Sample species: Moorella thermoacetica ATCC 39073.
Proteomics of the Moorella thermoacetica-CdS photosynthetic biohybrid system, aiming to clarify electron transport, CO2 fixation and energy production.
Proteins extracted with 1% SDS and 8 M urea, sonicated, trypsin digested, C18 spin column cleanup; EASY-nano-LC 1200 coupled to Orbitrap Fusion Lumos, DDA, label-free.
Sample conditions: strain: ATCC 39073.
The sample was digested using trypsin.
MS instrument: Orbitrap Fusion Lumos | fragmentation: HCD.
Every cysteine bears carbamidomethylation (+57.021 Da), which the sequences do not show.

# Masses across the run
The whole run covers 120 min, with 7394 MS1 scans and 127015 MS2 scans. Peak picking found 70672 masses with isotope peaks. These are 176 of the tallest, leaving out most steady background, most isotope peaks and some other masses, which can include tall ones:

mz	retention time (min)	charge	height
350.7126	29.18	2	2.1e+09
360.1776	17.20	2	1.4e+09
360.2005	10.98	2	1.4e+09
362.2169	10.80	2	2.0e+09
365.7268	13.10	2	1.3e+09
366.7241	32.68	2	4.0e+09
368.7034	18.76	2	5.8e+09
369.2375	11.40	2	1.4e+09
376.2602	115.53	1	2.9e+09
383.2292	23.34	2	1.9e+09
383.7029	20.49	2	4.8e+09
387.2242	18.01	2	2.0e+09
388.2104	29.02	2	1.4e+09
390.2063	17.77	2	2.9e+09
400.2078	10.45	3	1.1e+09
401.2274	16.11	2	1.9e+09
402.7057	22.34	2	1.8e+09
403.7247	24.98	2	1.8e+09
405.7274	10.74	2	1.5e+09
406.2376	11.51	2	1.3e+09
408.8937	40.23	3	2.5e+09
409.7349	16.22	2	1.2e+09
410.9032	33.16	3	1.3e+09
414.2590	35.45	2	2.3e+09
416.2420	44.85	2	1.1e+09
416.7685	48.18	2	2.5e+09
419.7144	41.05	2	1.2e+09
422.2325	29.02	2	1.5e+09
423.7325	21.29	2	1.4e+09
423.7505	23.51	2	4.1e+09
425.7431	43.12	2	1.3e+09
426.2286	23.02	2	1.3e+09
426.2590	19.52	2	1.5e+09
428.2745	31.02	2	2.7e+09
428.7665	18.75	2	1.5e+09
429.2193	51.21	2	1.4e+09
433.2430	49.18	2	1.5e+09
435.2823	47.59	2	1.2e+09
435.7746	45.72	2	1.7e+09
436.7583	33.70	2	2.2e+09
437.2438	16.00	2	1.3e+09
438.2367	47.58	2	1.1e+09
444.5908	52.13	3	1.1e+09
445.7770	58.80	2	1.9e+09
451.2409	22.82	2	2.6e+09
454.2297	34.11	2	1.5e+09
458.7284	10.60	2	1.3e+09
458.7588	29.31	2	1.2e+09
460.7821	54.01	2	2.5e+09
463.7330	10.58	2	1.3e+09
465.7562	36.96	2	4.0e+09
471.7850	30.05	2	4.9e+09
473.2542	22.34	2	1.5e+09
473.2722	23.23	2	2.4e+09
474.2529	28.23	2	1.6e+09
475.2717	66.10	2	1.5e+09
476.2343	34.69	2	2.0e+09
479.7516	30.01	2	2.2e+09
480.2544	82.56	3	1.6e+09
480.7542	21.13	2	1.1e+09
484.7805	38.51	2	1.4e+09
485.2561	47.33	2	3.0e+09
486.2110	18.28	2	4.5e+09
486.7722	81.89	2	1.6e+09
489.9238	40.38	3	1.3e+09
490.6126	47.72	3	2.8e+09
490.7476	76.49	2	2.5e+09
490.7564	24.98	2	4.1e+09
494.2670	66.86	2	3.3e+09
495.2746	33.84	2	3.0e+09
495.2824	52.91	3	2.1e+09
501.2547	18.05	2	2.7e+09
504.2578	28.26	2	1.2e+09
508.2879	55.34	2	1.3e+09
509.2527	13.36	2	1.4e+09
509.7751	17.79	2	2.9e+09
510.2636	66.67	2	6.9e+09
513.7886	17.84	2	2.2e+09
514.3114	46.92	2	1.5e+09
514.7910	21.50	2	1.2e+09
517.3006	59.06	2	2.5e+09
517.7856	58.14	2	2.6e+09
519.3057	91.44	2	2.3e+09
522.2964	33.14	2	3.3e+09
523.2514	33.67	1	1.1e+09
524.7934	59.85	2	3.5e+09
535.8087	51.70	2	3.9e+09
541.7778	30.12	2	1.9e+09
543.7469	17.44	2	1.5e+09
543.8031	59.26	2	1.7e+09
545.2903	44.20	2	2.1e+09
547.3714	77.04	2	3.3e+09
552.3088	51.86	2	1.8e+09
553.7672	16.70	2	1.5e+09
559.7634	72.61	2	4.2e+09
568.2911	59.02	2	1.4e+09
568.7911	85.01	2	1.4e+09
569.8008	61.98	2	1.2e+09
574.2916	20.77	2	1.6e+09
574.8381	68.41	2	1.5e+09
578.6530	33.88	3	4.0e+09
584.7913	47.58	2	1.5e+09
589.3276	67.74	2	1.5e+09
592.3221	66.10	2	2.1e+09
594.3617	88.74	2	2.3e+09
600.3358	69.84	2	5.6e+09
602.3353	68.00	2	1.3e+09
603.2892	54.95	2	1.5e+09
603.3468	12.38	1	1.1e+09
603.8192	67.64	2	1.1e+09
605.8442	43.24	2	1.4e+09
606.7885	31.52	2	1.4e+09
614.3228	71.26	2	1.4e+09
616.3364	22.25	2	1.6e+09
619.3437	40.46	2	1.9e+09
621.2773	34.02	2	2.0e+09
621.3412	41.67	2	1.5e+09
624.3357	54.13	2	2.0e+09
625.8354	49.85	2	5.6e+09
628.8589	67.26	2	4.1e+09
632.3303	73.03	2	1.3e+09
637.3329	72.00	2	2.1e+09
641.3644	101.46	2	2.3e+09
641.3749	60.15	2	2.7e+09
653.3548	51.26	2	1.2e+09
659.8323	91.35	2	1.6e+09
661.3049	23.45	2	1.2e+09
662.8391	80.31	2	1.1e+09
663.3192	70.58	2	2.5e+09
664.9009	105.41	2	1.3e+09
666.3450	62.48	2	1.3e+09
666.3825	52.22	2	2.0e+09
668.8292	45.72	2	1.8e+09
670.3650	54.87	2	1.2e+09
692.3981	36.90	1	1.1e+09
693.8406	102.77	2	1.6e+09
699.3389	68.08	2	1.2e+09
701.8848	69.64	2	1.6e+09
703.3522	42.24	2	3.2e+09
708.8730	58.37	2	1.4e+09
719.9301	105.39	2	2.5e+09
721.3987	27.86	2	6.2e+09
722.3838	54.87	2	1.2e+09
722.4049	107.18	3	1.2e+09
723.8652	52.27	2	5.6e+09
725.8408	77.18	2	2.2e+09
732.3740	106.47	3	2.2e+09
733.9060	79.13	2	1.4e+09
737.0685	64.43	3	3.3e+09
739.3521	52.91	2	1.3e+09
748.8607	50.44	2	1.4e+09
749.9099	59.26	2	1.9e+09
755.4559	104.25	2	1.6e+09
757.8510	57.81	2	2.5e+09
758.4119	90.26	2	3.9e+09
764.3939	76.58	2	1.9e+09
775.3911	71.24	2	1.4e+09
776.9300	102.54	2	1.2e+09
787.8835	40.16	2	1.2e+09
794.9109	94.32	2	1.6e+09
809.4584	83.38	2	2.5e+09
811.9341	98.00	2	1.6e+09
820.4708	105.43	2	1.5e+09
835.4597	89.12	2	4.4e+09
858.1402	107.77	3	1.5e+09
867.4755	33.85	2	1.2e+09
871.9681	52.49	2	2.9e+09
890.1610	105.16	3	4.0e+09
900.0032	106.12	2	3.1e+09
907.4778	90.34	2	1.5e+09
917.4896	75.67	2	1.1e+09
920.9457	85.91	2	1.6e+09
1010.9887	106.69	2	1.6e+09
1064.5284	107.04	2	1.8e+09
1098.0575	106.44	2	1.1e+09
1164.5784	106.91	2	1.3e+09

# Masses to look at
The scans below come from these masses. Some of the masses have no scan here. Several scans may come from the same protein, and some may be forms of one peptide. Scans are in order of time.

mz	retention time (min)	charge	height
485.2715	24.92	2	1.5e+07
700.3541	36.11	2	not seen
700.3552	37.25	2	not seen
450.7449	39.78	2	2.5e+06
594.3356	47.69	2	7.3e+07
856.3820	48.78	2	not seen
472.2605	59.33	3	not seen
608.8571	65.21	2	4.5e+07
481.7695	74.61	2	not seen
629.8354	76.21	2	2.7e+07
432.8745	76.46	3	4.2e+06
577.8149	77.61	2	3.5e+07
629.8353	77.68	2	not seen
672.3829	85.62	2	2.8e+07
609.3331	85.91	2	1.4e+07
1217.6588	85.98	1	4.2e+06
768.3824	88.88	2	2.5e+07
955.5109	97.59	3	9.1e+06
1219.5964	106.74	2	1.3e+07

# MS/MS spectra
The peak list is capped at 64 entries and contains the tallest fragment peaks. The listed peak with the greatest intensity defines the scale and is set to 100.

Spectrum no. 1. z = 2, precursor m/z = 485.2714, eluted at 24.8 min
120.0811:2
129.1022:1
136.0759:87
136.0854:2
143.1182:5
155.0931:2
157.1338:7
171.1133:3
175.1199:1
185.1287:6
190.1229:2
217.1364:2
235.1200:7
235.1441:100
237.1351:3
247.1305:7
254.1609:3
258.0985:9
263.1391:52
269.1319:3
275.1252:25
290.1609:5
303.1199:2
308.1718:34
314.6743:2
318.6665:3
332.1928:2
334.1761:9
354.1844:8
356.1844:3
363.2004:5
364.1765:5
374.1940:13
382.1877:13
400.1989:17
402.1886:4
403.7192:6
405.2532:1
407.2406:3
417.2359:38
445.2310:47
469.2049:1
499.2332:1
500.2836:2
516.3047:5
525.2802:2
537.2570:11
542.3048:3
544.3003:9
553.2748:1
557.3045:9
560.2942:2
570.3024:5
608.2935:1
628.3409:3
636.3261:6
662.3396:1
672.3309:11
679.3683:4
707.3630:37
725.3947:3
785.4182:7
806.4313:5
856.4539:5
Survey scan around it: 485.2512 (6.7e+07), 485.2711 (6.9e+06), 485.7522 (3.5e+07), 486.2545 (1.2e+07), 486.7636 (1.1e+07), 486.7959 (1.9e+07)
ID: IAIDGPAGAGK
Posterior probability: 0.85
Lower-ranked matches: -
From: Cytidylate kinase (cmk, Q2RIU5)
Annotated peaks: y1-H2O at 129.10, a2 at 157.13, b2 at 185.13, y4 at 332.19, y6 at 500.28, y7 at 557.30, y8 at 672.33, y9 at 785.42, y10 at 856.45

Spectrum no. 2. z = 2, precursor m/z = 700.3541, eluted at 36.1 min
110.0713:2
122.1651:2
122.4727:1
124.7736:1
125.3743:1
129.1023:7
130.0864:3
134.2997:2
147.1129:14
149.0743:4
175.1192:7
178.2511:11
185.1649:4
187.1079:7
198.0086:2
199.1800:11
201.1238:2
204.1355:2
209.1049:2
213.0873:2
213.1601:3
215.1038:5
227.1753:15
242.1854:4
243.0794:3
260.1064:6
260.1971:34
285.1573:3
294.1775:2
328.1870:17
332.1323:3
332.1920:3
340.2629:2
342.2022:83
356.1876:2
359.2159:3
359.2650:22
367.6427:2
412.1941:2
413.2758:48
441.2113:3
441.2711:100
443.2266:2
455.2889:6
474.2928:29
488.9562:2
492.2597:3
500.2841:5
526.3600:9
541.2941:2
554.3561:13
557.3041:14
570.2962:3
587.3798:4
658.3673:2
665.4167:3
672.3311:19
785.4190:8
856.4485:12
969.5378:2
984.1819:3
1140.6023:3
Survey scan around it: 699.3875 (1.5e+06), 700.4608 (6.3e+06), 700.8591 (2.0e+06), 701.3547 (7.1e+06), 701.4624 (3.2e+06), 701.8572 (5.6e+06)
Against scan 1, this peptide measures about 430.17 Da heavier. Shared peaks include that scan's y4, y6, y7, y8, y9 and y10.
ID: MQGNIAIDGPAGAGK
Posterior probability: 0.99
Lower-ranked matches: -
From: Cytidylate kinase (cmk, Q2RIU5)
Annotated peaks: y1-H2O at 129.10, y1-NH3 at 130.09, y1 at 147.11, y2-NH3 at 187.11, y2 at 204.14, b2-NH3 at 243.08, b2 at 260.11, y4 at 332.19, y6 at 500.28, y7 at 557.30, y8 at 672.33, y9 at 785.42, y10 at 856.45, y11 at 969.54, y13 at 1140.60

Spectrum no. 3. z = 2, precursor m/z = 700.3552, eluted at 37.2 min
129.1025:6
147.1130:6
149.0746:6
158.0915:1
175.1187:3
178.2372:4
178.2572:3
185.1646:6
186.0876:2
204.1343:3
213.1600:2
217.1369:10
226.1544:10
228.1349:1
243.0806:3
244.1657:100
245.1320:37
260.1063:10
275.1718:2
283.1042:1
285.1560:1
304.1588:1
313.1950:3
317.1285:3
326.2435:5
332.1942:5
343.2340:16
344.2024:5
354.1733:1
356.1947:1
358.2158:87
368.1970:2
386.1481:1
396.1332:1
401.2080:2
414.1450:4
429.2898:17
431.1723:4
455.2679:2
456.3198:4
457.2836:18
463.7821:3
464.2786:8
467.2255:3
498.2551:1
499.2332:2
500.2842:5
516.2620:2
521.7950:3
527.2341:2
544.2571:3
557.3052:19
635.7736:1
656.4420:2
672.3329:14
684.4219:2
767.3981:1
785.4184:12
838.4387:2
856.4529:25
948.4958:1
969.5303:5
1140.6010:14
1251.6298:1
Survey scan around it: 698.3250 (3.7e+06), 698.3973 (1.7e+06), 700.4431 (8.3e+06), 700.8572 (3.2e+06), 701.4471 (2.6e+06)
Same precursor as scan 2. The peaks in common include scan 2's y4, y6, y7, y8, y9, y10, y11 and y13.
ID: MQGNIAIDGPAGAGK
Posterior probability: 0.99
Lower-ranked matches: -
From: Cytidylate kinase (cmk, Q2RIU5)
Annotated peaks: y1-H2O at 129.10, y1 at 147.11, int GAG at 186.09, y2 at 204.13, b2-NH3 at 243.08, b2 at 260.11, y3 at 275.17, int GNI at 285.16, b3 at 317.13, y4 at 332.19, int GNIA at 356.19, b4-NH3 at 414.15, b4 at 431.17, y6 at 500.28, a5 at 516.26, b5-NH3 at 527.23, b5 at 544.26, y7 at 557.31, y8 at 672.33, y9-H2O at 767.40, y9 at 785.42, y10-H2O at 838.44, y10 at 856.45, y11 at 969.53, y13 at 1140.60, y14-NH3 at 1251.63

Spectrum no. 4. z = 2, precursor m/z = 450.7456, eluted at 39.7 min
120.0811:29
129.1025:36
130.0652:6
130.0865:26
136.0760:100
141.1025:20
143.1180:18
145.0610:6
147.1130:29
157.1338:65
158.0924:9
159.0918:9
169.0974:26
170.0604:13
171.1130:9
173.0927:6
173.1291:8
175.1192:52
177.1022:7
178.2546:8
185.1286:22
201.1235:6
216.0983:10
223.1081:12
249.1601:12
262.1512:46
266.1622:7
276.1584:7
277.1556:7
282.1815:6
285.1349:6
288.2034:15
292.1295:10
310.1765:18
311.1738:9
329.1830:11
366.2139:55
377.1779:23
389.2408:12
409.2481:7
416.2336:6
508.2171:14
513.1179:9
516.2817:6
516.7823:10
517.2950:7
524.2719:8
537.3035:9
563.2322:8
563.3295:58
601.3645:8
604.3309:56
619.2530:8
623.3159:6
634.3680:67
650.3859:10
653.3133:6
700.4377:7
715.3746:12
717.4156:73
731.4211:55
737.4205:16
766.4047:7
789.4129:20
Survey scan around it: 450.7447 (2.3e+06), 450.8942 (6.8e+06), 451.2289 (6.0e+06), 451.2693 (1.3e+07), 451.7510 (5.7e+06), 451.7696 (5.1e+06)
ID: YSLYQVK
Posterior probability: 0.95
Lower-ranked matches: -
From: histidine kinase (Moth_2114, Q2RGN3)
Annotated peaks: y1-H2O at 129.10, y1-NH3 at 130.09, imm Y at 136.08, y1 at 147.11, a2 at 223.11, y4 at 537.30, y5 at 650.39, y6 at 737.42

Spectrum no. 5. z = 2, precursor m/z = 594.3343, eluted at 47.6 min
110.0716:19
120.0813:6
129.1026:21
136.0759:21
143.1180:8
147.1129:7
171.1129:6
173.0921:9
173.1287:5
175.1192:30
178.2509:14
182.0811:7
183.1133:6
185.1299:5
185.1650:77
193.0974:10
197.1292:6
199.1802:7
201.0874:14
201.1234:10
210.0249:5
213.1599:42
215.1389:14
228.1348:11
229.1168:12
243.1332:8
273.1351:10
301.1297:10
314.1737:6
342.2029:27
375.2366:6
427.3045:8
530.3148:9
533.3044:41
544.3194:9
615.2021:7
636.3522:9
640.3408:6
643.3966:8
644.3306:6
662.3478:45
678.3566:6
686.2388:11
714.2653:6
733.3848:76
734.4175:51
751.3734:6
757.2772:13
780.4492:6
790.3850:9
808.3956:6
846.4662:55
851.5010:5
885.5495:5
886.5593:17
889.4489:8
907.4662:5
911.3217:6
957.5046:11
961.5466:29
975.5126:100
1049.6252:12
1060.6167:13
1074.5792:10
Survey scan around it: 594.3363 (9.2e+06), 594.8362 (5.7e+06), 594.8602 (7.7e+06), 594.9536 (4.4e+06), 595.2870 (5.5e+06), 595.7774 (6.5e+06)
ID: LVELAEGTSIR
Posterior probability: 0.99
Lower-ranked matches: -
From: Cytidylate kinase (cmk, Q2RIU5)
Annotated peaks: int AE-CO at 173.09, int SI-CO at 173.13, y1 at 175.12, int SI-H2O at 183.11, int LA at 185.13, a2 at 185.17, int AE at 201.09, int SI at 201.12, b2 at 213.16, int EL-CO at 215.14, int VE at 229.12, int EL at 243.13, int ELA at 314.17, b3 at 342.20, y3 at 375.24, y5 at 533.30, y6-H2O at 644.33, y6 at 662.35, y7 at 733.38, y8 at 846.47, y9-H2O at 957.50, y9 at 975.51, y10 at 1074.58

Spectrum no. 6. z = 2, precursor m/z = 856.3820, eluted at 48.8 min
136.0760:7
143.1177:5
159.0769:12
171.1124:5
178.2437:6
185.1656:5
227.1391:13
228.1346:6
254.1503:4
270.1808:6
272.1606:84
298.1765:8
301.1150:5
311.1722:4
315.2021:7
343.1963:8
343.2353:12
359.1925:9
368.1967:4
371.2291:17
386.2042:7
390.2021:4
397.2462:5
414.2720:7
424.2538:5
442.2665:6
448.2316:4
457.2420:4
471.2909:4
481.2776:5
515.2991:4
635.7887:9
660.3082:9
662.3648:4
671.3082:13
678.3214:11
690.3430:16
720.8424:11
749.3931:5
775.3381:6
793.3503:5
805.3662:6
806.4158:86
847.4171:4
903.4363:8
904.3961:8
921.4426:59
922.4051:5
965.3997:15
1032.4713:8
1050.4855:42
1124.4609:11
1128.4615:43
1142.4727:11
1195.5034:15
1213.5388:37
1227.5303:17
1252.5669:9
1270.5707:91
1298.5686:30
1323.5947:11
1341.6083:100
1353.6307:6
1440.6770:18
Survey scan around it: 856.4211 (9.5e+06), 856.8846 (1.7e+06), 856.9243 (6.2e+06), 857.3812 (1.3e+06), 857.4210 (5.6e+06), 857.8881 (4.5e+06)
ID: GEGGIAVYCDGEEVTR
Posterior probability: 0.90
Lower-ranked matches: -
From: Cytidylate kinase (cmk, Q2RIU5)
Annotated peaks: imm Y at 136.08, a2 at 159.08, b4 at 301.12, y6 at 690.34, y7 at 805.37, y8 at 965.40, y9 at 1128.46, y10 at 1227.53, y11 at 1298.57

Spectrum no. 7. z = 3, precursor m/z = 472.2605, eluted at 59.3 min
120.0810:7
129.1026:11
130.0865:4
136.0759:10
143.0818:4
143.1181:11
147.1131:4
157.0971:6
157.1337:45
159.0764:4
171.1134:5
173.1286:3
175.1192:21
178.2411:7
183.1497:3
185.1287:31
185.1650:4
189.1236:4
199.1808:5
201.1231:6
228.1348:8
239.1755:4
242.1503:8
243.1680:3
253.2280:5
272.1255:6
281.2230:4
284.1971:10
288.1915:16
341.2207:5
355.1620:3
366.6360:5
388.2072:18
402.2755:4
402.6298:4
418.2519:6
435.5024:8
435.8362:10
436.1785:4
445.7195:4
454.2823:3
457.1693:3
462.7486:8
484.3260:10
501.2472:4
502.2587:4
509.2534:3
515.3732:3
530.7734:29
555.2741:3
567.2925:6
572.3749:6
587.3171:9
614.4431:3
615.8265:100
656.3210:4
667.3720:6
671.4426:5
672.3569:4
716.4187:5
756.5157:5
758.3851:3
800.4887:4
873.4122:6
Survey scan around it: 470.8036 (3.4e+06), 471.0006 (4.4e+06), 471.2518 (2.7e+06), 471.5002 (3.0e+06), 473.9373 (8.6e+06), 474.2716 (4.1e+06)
ID: ALGLGIDLEDSRR
Posterior probability: 0.99
Lower-ranked matches: -
From: Cytidylate kinase (cmk, Q2RIU5)
Annotated peaks: int LG-CO at 143.12, a2 at 157.13, int LG at 171.11, y1 at 175.12, b2 at 185.13, int GLG at 228.13, b3 at 242.15, int LGL at 284.20, int LGLG at 341.22, y6²⁺ at 388.21, y3 at 418.25, y7²⁺ at 445.72, y8²⁺ at 502.26, y9²⁺ at 530.77, y10²⁺ at 587.32, y11²⁺ at 615.83, y6-NH3 at 758.39, y7-NH3 at 873.41

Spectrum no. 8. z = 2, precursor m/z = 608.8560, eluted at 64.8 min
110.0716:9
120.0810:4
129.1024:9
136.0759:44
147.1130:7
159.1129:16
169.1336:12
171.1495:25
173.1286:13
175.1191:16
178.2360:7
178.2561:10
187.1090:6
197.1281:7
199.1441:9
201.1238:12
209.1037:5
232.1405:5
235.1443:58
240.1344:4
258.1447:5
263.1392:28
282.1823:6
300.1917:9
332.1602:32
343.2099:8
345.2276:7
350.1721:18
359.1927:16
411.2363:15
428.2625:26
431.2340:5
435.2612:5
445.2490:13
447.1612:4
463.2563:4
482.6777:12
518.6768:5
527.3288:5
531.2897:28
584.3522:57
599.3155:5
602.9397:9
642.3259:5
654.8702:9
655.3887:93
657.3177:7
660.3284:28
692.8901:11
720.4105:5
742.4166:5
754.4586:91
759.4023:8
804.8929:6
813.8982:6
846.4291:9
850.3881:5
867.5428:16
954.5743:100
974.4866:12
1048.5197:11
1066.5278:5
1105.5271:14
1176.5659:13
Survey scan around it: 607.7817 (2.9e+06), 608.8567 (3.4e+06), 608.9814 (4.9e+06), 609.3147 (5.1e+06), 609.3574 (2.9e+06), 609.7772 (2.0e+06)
ID: YVSIVAGVPGVR
Posterior probability: 0.99
Lower-ranked matches: -
From: Cytidylate kinase (cmk, Q2RIU5)
Annotated peaks: imm Y at 136.08, int VS-CO at 159.11, int VP-CO at 169.13, int SI-CO at 173.13, y1 at 175.12, int VS at 187.11, int VP at 197.13, int SI at 201.12, a2 at 235.14, b2 at 263.14, int VSI-H2O at 282.18, int VSI at 300.19, b3-H2O at 332.16, b3 at 350.17, y4-NH3 at 411.24, y4 at 428.26, a4 at 435.26, b4-H2O at 445.25, b4 at 463.26, y5 at 527.33, y6 at 584.35, y7 at 655.39, y8 at 754.46, y9 at 867.54, y10 at 954.57
Likely co-fragmented peptide: VVEIAHAMGASVEGELGR (3+, m/z 608.98): b2 at 199.14, y2 at 232.14, y3 at 345.23, y5 at 531.29, y6 at 660.33, y7 at 759.40, y8 at 846.43, y10 at 974.49, y11 at 1105.53, y12 at 1176.57

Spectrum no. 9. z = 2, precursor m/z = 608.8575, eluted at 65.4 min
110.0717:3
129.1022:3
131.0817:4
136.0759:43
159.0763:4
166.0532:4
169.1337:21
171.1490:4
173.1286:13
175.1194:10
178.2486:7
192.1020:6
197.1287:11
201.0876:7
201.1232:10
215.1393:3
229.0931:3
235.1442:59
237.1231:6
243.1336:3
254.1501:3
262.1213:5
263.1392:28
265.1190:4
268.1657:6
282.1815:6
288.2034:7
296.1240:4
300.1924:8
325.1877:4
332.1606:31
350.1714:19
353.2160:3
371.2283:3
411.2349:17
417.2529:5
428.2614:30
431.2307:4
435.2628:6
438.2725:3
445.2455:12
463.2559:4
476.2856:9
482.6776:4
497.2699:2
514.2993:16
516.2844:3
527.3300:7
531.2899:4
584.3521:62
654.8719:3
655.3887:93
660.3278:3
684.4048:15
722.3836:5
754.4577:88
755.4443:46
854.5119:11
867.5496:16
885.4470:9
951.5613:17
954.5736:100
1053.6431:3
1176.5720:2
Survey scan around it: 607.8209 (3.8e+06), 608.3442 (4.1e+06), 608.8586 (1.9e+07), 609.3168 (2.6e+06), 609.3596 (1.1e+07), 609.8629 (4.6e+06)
Same precursor as scan 8. The peaks in common include that scan's y1, y4, y5, y6, y7, y8, y9 and y10.
ID: YVSIVAGVPGVR
Posterior probability: 0.99
Lower-ranked matches: -
From: Cytidylate kinase (cmk, Q2RIU5)
Annotated peaks: imm Y at 136.08, int VP-CO at 169.13, int SI-CO at 173.13, y1 at 175.12, int VP at 197.13, int SI at 201.12, a2 at 235.14, int GVP at 254.15, b2 at 263.14, int VSI-H2O at 282.18, int VSI at 300.19, int AGVP at 325.19, b3-H2O at 332.16, b3 at 350.17, int VPGV at 353.22, int SIVA at 371.23, y4-NH3 at 411.23, y4 at 428.26, a4 at 435.26, b4-H2O at 445.25, b4 at 463.26, y5 at 527.33, y6 at 584.35, y7 at 655.39, y8 at 754.46, y9 at 867.55, y10 at 954.57, y11 at 1053.64
Likely co-fragmented peptide: YTPVAGIPELR (2+, m/z 608.34): b2 at 265.12, y2 at 288.20, y4 at 514.30, y6 at 684.40, y7 at 755.44, y8 at 854.51, y9 at 951.56

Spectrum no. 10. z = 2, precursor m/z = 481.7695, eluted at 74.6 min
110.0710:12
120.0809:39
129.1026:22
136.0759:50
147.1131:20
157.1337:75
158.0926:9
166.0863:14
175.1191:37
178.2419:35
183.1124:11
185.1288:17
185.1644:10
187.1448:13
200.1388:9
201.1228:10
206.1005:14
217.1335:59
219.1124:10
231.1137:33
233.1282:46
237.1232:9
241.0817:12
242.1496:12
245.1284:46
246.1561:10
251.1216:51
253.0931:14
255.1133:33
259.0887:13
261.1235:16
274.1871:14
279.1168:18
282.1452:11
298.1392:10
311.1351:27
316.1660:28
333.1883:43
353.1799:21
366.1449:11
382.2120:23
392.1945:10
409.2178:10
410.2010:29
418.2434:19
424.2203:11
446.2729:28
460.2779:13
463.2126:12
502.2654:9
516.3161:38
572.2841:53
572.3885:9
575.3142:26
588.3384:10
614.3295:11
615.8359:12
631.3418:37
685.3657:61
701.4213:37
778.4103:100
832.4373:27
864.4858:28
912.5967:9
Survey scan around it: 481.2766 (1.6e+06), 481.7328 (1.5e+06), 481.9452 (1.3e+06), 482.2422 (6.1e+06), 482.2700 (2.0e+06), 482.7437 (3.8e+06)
ID: AIFDLEVR
Posterior probability: 0.98
Lower-ranked matches: -
From: histidine kinase (Moth_2114, Q2RGN3)
Annotated peaks: imm F at 120.08, a2 at 157.13, y1-NH3 at 158.09, y1 at 175.12, b2 at 185.13, y2 at 274.19, y4 at 516.32, y5 at 631.34, y6 at 778.41
Likely co-fragmented peptide: MFIYFSR (2+, m/z 482.24): b2 at 279.12, y3 at 409.22, y4 at 572.28, y5 at 685.37, y6 at 832.44

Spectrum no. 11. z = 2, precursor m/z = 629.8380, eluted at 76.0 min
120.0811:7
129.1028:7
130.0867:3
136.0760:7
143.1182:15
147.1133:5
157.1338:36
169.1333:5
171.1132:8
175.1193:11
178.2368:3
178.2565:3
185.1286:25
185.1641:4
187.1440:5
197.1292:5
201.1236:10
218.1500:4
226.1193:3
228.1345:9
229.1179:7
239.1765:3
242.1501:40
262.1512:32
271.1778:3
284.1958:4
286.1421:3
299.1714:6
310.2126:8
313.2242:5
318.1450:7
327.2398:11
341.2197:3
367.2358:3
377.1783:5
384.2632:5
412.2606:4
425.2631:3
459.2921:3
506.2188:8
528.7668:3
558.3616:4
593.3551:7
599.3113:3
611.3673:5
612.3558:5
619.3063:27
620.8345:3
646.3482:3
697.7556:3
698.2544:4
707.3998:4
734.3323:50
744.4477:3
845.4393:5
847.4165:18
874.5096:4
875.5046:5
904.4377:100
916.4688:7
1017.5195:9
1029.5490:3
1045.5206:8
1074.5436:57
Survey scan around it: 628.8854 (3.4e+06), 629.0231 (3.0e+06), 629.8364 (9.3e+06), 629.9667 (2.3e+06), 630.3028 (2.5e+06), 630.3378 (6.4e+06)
Compared with scan 7, this peptide measures about 156.10 Da lighter. The peaks in common include that scan's b2, b3 and y1. Shifted by that mass: that scan's y3 to 262.15 (y2 here).
ID: ALGLGIDLEDSR
Posterior probability: 0.99
Lower-ranked matches: -
From: Cytidylate kinase (cmk, Q2RIU5)
Annotated peaks: int LG-CO at 143.12, a2 at 157.13, int LG at 171.11, y1 at 175.12, b2 at 185.13, int ID-CO at 201.12, int GLG at 228.13, int ID at 229.12, b3 at 242.15, y2 at 262.15, int LGL at 284.20, int GID at 286.14, int LGLG at 341.22, y3 at 377.18, y4 at 506.22, y10-H2O²⁺ at 528.77, y5 at 619.31, precursor-H2O²⁺ at 620.83, y6 at 734.33, y7 at 847.42, y8 at 904.44, y9 at 1017.52, y10 at 1074.54

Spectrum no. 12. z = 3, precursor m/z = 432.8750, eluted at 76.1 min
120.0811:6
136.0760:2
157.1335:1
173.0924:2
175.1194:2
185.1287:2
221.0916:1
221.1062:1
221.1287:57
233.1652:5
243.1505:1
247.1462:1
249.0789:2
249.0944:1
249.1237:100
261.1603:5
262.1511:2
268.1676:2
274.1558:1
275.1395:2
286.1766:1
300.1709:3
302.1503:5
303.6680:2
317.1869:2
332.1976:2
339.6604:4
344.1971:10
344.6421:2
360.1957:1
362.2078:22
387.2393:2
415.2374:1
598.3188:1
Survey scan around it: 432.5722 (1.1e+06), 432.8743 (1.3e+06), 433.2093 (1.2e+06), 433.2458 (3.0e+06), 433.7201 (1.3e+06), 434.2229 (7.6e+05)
ID: unidentified

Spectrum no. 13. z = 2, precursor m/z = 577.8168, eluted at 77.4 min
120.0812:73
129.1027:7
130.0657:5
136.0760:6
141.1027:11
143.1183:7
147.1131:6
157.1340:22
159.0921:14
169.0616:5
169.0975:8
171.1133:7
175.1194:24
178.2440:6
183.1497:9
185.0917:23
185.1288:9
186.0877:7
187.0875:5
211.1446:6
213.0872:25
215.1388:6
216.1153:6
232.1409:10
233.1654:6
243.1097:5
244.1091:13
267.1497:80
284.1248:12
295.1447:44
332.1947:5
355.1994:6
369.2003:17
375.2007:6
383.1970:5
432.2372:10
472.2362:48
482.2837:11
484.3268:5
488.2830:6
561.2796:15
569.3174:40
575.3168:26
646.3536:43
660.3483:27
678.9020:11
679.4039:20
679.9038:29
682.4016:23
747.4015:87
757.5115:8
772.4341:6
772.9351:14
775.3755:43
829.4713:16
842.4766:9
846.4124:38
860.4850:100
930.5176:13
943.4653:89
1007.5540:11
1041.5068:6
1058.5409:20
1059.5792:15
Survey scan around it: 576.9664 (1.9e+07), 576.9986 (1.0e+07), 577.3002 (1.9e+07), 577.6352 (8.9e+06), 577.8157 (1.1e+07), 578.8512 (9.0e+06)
ID: FFLTASLAER
Posterior probability: 0.99
Lower-ranked matches: -
From: Cytidylate kinase (cmk, Q2RIU5)
Annotated peaks: imm F at 120.08, y1 at 175.12, a2 at 267.15, b2 at 295.14, y3 at 375.20, y4 at 488.28, y5 at 575.32, y6 at 646.35, y7 at 747.40, y8-H2O at 842.48, y8 at 860.49, y9 at 1007.55
Likely co-fragmented peptide: LGQGWEGATFLSLHGR (3+, m/z 576.97): b2 at 171.11, y2 at 232.14, y3 at 369.20, y4 at 482.28, y5 at 569.32, y6 at 682.40, y7 at 829.47, y8 at 930.52

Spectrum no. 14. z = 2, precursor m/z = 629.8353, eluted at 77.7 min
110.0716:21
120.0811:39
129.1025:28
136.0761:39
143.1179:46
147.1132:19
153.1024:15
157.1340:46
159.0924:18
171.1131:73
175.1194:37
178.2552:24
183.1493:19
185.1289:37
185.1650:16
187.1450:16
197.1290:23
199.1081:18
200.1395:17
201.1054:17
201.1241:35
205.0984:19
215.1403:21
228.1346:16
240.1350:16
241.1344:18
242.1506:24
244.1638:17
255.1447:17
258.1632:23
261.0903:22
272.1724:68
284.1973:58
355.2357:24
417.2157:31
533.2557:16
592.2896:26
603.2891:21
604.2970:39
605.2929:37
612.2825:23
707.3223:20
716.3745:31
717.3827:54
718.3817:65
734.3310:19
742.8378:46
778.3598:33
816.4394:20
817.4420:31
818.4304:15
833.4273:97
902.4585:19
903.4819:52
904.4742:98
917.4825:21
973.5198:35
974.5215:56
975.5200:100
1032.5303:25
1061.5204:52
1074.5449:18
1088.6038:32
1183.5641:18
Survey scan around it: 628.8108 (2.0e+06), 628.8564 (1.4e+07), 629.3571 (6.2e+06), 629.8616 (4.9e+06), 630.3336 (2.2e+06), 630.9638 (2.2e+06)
Same precursor as scan 11, but 2 min later. Recurring here: scan 11's b2, b3, y1, y6 and y10.
ID: ALGLGIDLEDSR
Posterior probability: 0.90
Lower-ranked matches: -
From: Cytidylate kinase (cmk, Q2RIU5)
Annotated peaks: a2 at 157.13, y1 at 175.12, b2 at 185.13, b3 at 242.15, b4 at 355.24, y6 at 734.33, y10 at 1074.54
Likely co-fragmented peptide: VAIASVLAMEPR (2+, m/z 628.86): b2 at 171.11, y2 at 272.17, b3 at 284.20, y5 at 603.29, y6 at 716.37, y9 at 973.52

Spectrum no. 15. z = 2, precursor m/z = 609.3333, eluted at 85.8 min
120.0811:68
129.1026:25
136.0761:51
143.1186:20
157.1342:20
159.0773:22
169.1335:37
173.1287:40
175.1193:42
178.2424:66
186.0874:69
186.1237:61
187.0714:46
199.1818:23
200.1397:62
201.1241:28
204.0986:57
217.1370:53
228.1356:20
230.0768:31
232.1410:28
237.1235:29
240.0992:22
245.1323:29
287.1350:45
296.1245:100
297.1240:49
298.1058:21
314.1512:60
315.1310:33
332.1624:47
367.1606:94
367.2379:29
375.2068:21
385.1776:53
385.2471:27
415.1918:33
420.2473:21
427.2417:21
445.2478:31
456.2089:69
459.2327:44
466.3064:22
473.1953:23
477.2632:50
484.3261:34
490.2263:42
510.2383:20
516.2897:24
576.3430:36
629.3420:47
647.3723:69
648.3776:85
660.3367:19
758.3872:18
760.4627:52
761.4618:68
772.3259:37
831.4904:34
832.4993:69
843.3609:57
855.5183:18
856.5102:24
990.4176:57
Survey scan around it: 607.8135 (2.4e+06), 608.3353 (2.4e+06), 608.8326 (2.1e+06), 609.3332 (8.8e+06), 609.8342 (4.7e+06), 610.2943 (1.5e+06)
ID: IMSLIAVTGQQG
Posterior probability: 0.99
Lower-ranked matches: -
From: Cytidylate kinase (cmk, Q2RIU5)
Annotated peaks: y2-H2O at 186.09, y2-NH3 at 187.07, y2 at 204.10, a2 at 217.14, b2 at 245.13, b3-H2O at 314.15, y3-NH3 at 315.13, b3 at 332.16, b4-H2O at 427.24, b4 at 445.25, y5-NH3 at 473.20, y5 at 490.23, y7 at 660.34

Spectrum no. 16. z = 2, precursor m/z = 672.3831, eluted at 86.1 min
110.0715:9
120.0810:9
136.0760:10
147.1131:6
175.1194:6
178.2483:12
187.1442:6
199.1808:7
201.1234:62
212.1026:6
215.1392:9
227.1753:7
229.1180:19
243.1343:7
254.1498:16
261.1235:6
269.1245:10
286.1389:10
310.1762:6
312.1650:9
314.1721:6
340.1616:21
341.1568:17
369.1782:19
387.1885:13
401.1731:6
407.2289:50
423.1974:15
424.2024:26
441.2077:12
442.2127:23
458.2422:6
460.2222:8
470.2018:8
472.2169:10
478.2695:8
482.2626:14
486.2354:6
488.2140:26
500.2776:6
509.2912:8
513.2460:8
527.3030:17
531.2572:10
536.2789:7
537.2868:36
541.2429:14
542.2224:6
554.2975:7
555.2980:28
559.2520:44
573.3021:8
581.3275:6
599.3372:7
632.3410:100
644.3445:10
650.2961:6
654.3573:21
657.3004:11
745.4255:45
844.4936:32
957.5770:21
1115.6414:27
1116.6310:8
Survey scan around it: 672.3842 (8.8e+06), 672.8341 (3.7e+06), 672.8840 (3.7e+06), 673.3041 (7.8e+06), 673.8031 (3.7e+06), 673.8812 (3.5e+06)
ID: DIGTLVLPGAPYK
Posterior probability: 0.99
Lower-ranked matches: -
From: Cytidylate kinase (cmk, Q2RIU5)
Annotated peaks: imm Y at 136.08, y1 at 147.11, int TL-CO at 187.14, a2 at 201.12, int TL at 215.14, b2 at 229.12, int PY at 261.12, b3 at 286.14, y2 at 310.18, b4-H2O at 369.18, b4 at 387.19, y3 at 407.23, y4 at 478.27, b5-H2O at 482.26, int PGAPY at 486.24, b5 at 500.28, b6-H2O at 581.33, b6 at 599.34, y6 at 632.34, y7 at 745.43, y8 at 844.49, y9 at 957.58, y11 at 1115.64

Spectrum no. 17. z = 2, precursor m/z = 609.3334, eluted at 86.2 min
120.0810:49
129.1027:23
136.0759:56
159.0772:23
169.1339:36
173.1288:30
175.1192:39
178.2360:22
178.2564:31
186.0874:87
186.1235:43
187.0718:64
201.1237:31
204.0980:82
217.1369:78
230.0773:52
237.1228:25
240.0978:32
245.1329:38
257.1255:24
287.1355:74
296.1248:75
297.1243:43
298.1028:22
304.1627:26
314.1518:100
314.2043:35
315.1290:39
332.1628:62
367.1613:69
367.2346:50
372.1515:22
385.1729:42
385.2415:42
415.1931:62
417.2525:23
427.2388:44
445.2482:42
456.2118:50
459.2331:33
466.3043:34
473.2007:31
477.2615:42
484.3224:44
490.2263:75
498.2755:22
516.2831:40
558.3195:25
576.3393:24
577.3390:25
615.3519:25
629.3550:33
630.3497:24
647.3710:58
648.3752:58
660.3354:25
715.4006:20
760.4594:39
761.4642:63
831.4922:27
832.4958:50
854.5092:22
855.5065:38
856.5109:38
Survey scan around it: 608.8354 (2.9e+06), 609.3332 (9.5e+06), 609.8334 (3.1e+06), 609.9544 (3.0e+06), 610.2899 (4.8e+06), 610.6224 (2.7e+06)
Same precursor as scan 15 and at about the same time. Recurring here: that scan's b2, b3, b4, y2, y5 and y7.
ID: IMSLIAVTGQQG
Posterior probability: 0.99
Lower-ranked matches: -
From: Cytidylate kinase (cmk, Q2RIU5)
Annotated peaks: y2-H2O at 186.09, y2-NH3 at 187.07, y2 at 204.10, a2 at 217.14, b2 at 245.13, int TGQ at 287.14, b3-H2O at 314.15, y3-NH3 at 315.13, b3 at 332.16, y4-NH3 at 372.15, int TGQQ at 415.19, a4 at 417.25, b4-H2O at 427.24, b4 at 445.25, y5-NH3 at 473.20, y5 at 490.23, y7 at 660.34

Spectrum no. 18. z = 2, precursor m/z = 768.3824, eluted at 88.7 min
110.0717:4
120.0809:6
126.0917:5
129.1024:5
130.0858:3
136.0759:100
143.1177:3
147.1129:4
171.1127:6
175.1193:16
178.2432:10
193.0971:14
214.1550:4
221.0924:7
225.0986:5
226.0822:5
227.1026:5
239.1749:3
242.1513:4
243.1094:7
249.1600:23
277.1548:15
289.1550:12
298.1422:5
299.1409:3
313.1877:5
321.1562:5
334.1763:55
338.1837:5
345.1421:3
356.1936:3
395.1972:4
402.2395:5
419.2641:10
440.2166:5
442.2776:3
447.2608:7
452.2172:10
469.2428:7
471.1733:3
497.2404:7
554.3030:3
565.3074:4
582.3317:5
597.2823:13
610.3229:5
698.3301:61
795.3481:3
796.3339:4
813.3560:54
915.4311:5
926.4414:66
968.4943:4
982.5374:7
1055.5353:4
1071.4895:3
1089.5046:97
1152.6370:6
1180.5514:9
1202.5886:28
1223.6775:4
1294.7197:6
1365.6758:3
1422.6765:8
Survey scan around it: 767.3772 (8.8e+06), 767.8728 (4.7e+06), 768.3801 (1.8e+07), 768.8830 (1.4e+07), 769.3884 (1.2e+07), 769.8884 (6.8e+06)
ID: LGYLYIDTGAMYR
Posterior probability: 0.99
Lower-ranked matches: -
From: Cytidylate kinase (cmk, Q2RIU5)
Annotated peaks: imm Y at 136.08, a2 at 143.12, b2 at 171.11, y1 at 175.12, int GY-CO at 193.10, int GY at 221.09, int YL-CO at 249.16, int YL at 277.15, y2-NH3 at 321.16, b3 at 334.18, y2 at 338.18, int DTGA at 345.14, a4 at 419.26, int YLY at 440.22, b4 at 447.26, int GYLY at 497.24, a5 at 582.33, y5 at 597.28, b5 at 610.32, y6 at 698.33, y7-H2O at 795.35, y7-NH3 at 796.33, y7 at 813.36, y8 at 926.44, y9-H2O at 1071.49, y9 at 1089.50, y10 at 1202.59, y12 at 1422.68

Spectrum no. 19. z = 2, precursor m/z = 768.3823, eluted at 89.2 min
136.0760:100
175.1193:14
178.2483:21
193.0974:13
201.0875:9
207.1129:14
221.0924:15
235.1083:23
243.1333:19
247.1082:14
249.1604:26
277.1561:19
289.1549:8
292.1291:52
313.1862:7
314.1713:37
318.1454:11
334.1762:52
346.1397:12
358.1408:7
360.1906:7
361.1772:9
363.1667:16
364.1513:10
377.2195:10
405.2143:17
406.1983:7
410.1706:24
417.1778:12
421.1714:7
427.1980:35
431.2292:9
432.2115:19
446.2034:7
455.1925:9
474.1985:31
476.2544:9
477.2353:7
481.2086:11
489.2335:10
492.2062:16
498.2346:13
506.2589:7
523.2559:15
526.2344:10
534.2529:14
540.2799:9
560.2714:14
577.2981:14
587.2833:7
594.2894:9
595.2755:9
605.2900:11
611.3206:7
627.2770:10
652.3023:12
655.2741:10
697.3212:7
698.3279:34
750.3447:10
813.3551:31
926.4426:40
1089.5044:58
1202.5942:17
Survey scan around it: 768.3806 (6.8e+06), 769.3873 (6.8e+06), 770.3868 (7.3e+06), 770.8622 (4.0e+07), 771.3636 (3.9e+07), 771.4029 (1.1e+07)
Same precursor as scan 18 and at about the same time. Recurring here: scan 18's b3, y1, y6, y7, y8, y9 and y10.
ID: LGYLYIDTGAMYR
Posterior probability: 0.99
Lower-ranked matches: -
From: Cytidylate kinase (cmk, Q2RIU5)
Annotated peaks: imm Y at 136.08, y1 at 175.12, b3 at 334.18, y6 at 698.33, y7 at 813.36, y8 at 926.44, y9 at 1089.50, y10 at 1202.59

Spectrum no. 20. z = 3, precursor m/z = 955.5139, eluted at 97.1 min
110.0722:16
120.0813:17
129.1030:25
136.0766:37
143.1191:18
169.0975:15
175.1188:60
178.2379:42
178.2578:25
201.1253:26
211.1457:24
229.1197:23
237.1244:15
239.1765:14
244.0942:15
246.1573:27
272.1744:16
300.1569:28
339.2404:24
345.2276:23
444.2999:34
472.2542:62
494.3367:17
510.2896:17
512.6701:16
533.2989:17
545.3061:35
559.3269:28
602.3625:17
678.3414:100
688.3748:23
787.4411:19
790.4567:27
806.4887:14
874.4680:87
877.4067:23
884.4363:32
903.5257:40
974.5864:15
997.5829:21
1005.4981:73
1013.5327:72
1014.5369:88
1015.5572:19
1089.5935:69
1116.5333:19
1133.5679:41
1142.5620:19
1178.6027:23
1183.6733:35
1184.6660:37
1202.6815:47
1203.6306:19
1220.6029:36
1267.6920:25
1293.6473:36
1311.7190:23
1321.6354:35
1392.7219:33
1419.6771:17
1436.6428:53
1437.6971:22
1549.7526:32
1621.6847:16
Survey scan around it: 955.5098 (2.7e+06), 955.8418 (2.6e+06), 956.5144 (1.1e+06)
ID: EVAPLKPAPDAIIIDTSQMSVEDVVAR
Posterior probability: 0.90
Lower-ranked matches: -
From: Cytidylate kinase (cmk, Q2RIU5)
Annotated peaks: int AP at 169.10, y1 at 175.12, a2 at 201.13, int PL at 211.15, b2 at 229.12, y2 at 246.16, b3 at 300.16, int PLK at 339.24, y3 at 345.23, y4 at 444.30, b5 at 510.29, b11²⁺ at 545.31, y5 at 559.33, y6 at 688.37, y7 at 787.44, b8 at 806.49, y8 at 874.47, b9 at 903.53, y9 at 1005.50, b11 at 1089.59, y10-NH3 at 1116.53, y10 at 1133.57, b12-H2O at 1184.67, b12 at 1202.68, y11 at 1220.60, y12 at 1321.64, y13-NH3 at 1419.68, y13 at 1436.64, y14 at 1549.75

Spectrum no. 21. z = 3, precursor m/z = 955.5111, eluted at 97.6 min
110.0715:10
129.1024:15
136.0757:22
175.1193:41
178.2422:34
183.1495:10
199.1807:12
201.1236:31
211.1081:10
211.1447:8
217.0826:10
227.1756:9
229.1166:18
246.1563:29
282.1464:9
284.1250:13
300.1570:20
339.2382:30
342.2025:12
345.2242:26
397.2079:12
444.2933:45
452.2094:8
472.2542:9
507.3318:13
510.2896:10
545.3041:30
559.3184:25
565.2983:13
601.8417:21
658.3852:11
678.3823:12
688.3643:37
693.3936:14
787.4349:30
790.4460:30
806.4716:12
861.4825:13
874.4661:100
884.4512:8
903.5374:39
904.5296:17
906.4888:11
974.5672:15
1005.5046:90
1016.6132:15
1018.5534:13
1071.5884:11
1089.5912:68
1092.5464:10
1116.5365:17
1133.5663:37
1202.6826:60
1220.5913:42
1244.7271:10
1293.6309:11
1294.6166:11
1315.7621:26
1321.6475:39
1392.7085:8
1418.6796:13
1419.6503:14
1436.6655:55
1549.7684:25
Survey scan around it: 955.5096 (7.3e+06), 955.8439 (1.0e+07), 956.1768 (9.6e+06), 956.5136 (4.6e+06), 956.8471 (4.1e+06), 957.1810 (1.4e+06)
Same precursor as scan 20 and at about the same time. Shared peaks include that scan's y7, y8, y9, y10, y11, y12, y13 and y14.
ID: EVAPLKPAPDAIIIDTSQMSVEDVVAR
Posterior probability: 0.99
Lower-ranked matches: -
From: Cytidylate kinase (cmk, Q2RIU5)
Annotated peaks: y1 at 175.12, int PL-CO at 183.15, int II-CO at 199.18, a2 at 201.12, b2-H2O at 211.11, int PL at 211.14, int DT at 217.08, int II at 227.18, b2 at 229.12, y2 at 246.16, b3-H2O at 282.15, int APD at 284.13, b3 at 300.16, int PLK at 339.24, int IID at 342.20, y3 at 345.22, b4 at 397.21, y4 at 444.29, int PLKPA at 507.33, b5 at 510.29, b11²⁺ at 545.30, y5 at 559.32, int PAPDAI at 565.30, b12²⁺ at 601.84, b13²⁺ at 658.39, y6 at 688.36, y7 at 787.43, b8 at 806.47, y8 at 874.47, b9 at 903.54, y9 at 1005.50, b10 at 1018.55, b11-H2O at 1071.59, b11 at 1089.59, y10-NH3 at 1116.54, y10 at 1133.57, b12 at 1202.68, y11 at 1220.59, b13 at 1315.76, y12 at 1321.65, y13-H2O at 1418.68, y13-NH3 at 1419.65, y13 at 1436.67, y14 at 1549.77

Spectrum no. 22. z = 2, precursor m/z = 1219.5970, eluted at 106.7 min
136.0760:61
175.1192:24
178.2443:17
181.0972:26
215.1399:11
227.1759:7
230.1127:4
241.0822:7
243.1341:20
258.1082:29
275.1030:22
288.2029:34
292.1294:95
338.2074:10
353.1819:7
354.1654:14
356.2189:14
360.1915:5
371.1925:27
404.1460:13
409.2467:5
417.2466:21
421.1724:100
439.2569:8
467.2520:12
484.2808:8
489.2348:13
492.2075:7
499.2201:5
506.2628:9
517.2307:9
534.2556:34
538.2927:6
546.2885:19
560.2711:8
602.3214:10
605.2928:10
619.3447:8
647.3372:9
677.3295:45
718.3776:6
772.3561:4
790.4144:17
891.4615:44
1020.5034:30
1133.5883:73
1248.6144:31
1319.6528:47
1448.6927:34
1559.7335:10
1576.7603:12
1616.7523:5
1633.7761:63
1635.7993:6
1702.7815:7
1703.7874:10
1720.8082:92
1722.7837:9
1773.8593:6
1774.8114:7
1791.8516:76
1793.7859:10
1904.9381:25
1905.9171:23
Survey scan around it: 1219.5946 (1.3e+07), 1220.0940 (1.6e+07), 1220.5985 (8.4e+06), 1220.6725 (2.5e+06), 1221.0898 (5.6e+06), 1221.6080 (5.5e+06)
ID: YQELLASGQEADLETIMEEIR
Posterior probability: 0.99
Lower-ranked matches: -
From: Cytidylate kinase (cmk, Q2RIU5)
Annotated peaks: imm Y at 136.08, y1 at 175.12, int TI at 215.14, int LL at 227.18, int QE-CO at 230.11, int EL at 243.13, int QE at 258.11, b2-NH3 at 275.10, y2 at 288.20, b2 at 292.13, int ELL-H2O at 338.21, int QEL-H2O at 353.18, int ELL at 356.22, int QEL at 371.19, b3-NH3 at 404.15, y3 at 417.25, b3 at 421.17, int QELL at 484.28, a4 at 506.26, b4-NH3 at 517.23, b4 at 534.26, y4 at 546.29, a5 at 619.34, b5 at 647.34, y5 at 677.33, b6 at 718.38, y6 at 790.41, y7 at 891.46, y8 at 1020.50, y9 at 1133.59, y10 at 1248.61, y11 at 1319.65, y12 at 1448.69, y13-NH3 at 1559.73, y13 at 1576.76, y14-NH3 at 1616.75, y14 at 1633.78, y15-NH3 at 1703.79, y15 at 1720.81, y16-NH3 at 1774.81, y16 at 1791.85, y17 at 1904.94

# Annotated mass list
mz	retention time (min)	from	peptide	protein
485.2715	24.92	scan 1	IAIDGPAGAGK	cmk
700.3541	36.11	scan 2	MQGNIAIDGPAGAGK	cmk
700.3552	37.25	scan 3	MQGNIAIDGPAGAGK	cmk
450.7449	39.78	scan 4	YSLYQVK	histidine kinase (Q2RGN3)
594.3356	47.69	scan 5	LVELAEGTSIR	cmk
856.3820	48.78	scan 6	GEGGIAVYCDGEEVTR	cmk
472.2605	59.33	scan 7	ALGLGIDLEDSRR	cmk
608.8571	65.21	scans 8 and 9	YVSIVAGVPGVR	cmk
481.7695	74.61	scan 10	AIFDLEVR	histidine kinase (Q2RGN3)
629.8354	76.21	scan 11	ALGLGIDLEDSR	cmk
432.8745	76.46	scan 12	unlabelled	-
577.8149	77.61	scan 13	FFLTASLAER	cmk
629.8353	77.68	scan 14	ALGLGIDLEDSR	cmk
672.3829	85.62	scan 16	DIGTLVLPGAPYK	cmk
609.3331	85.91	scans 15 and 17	IMSLIAVTGQQG	cmk
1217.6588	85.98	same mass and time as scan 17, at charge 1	IMSLIAVTGQQG	cmk
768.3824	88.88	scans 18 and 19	LGYLYIDTGAMYR	cmk
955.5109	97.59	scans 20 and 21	EVAPLKPAPDAIIIDTSQMSVEDVVAR	cmk
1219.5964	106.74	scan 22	YQELLASGQEADLETIMEEIR	cmk

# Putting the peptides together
- Scans 1, 2, 3, 5, 6, 7, 8, 9, 11, 13, 14, 15, 16, 17, 18, 19, 20, 21 and 22: 13 peptides of Cytidylate kinase (cmk, Q2RIU5). These scans cover residues 5-19, 30-42, 48-71, 76-91, 101-112, 134-156, 161-181 and 191-229 of its 229 residues.
- Scans 4 and 10: 2 peptides of histidine kinase (Moth_2114, Q2RGN3). These scans cover residues 447-453 and 550-557 of its 607 residues.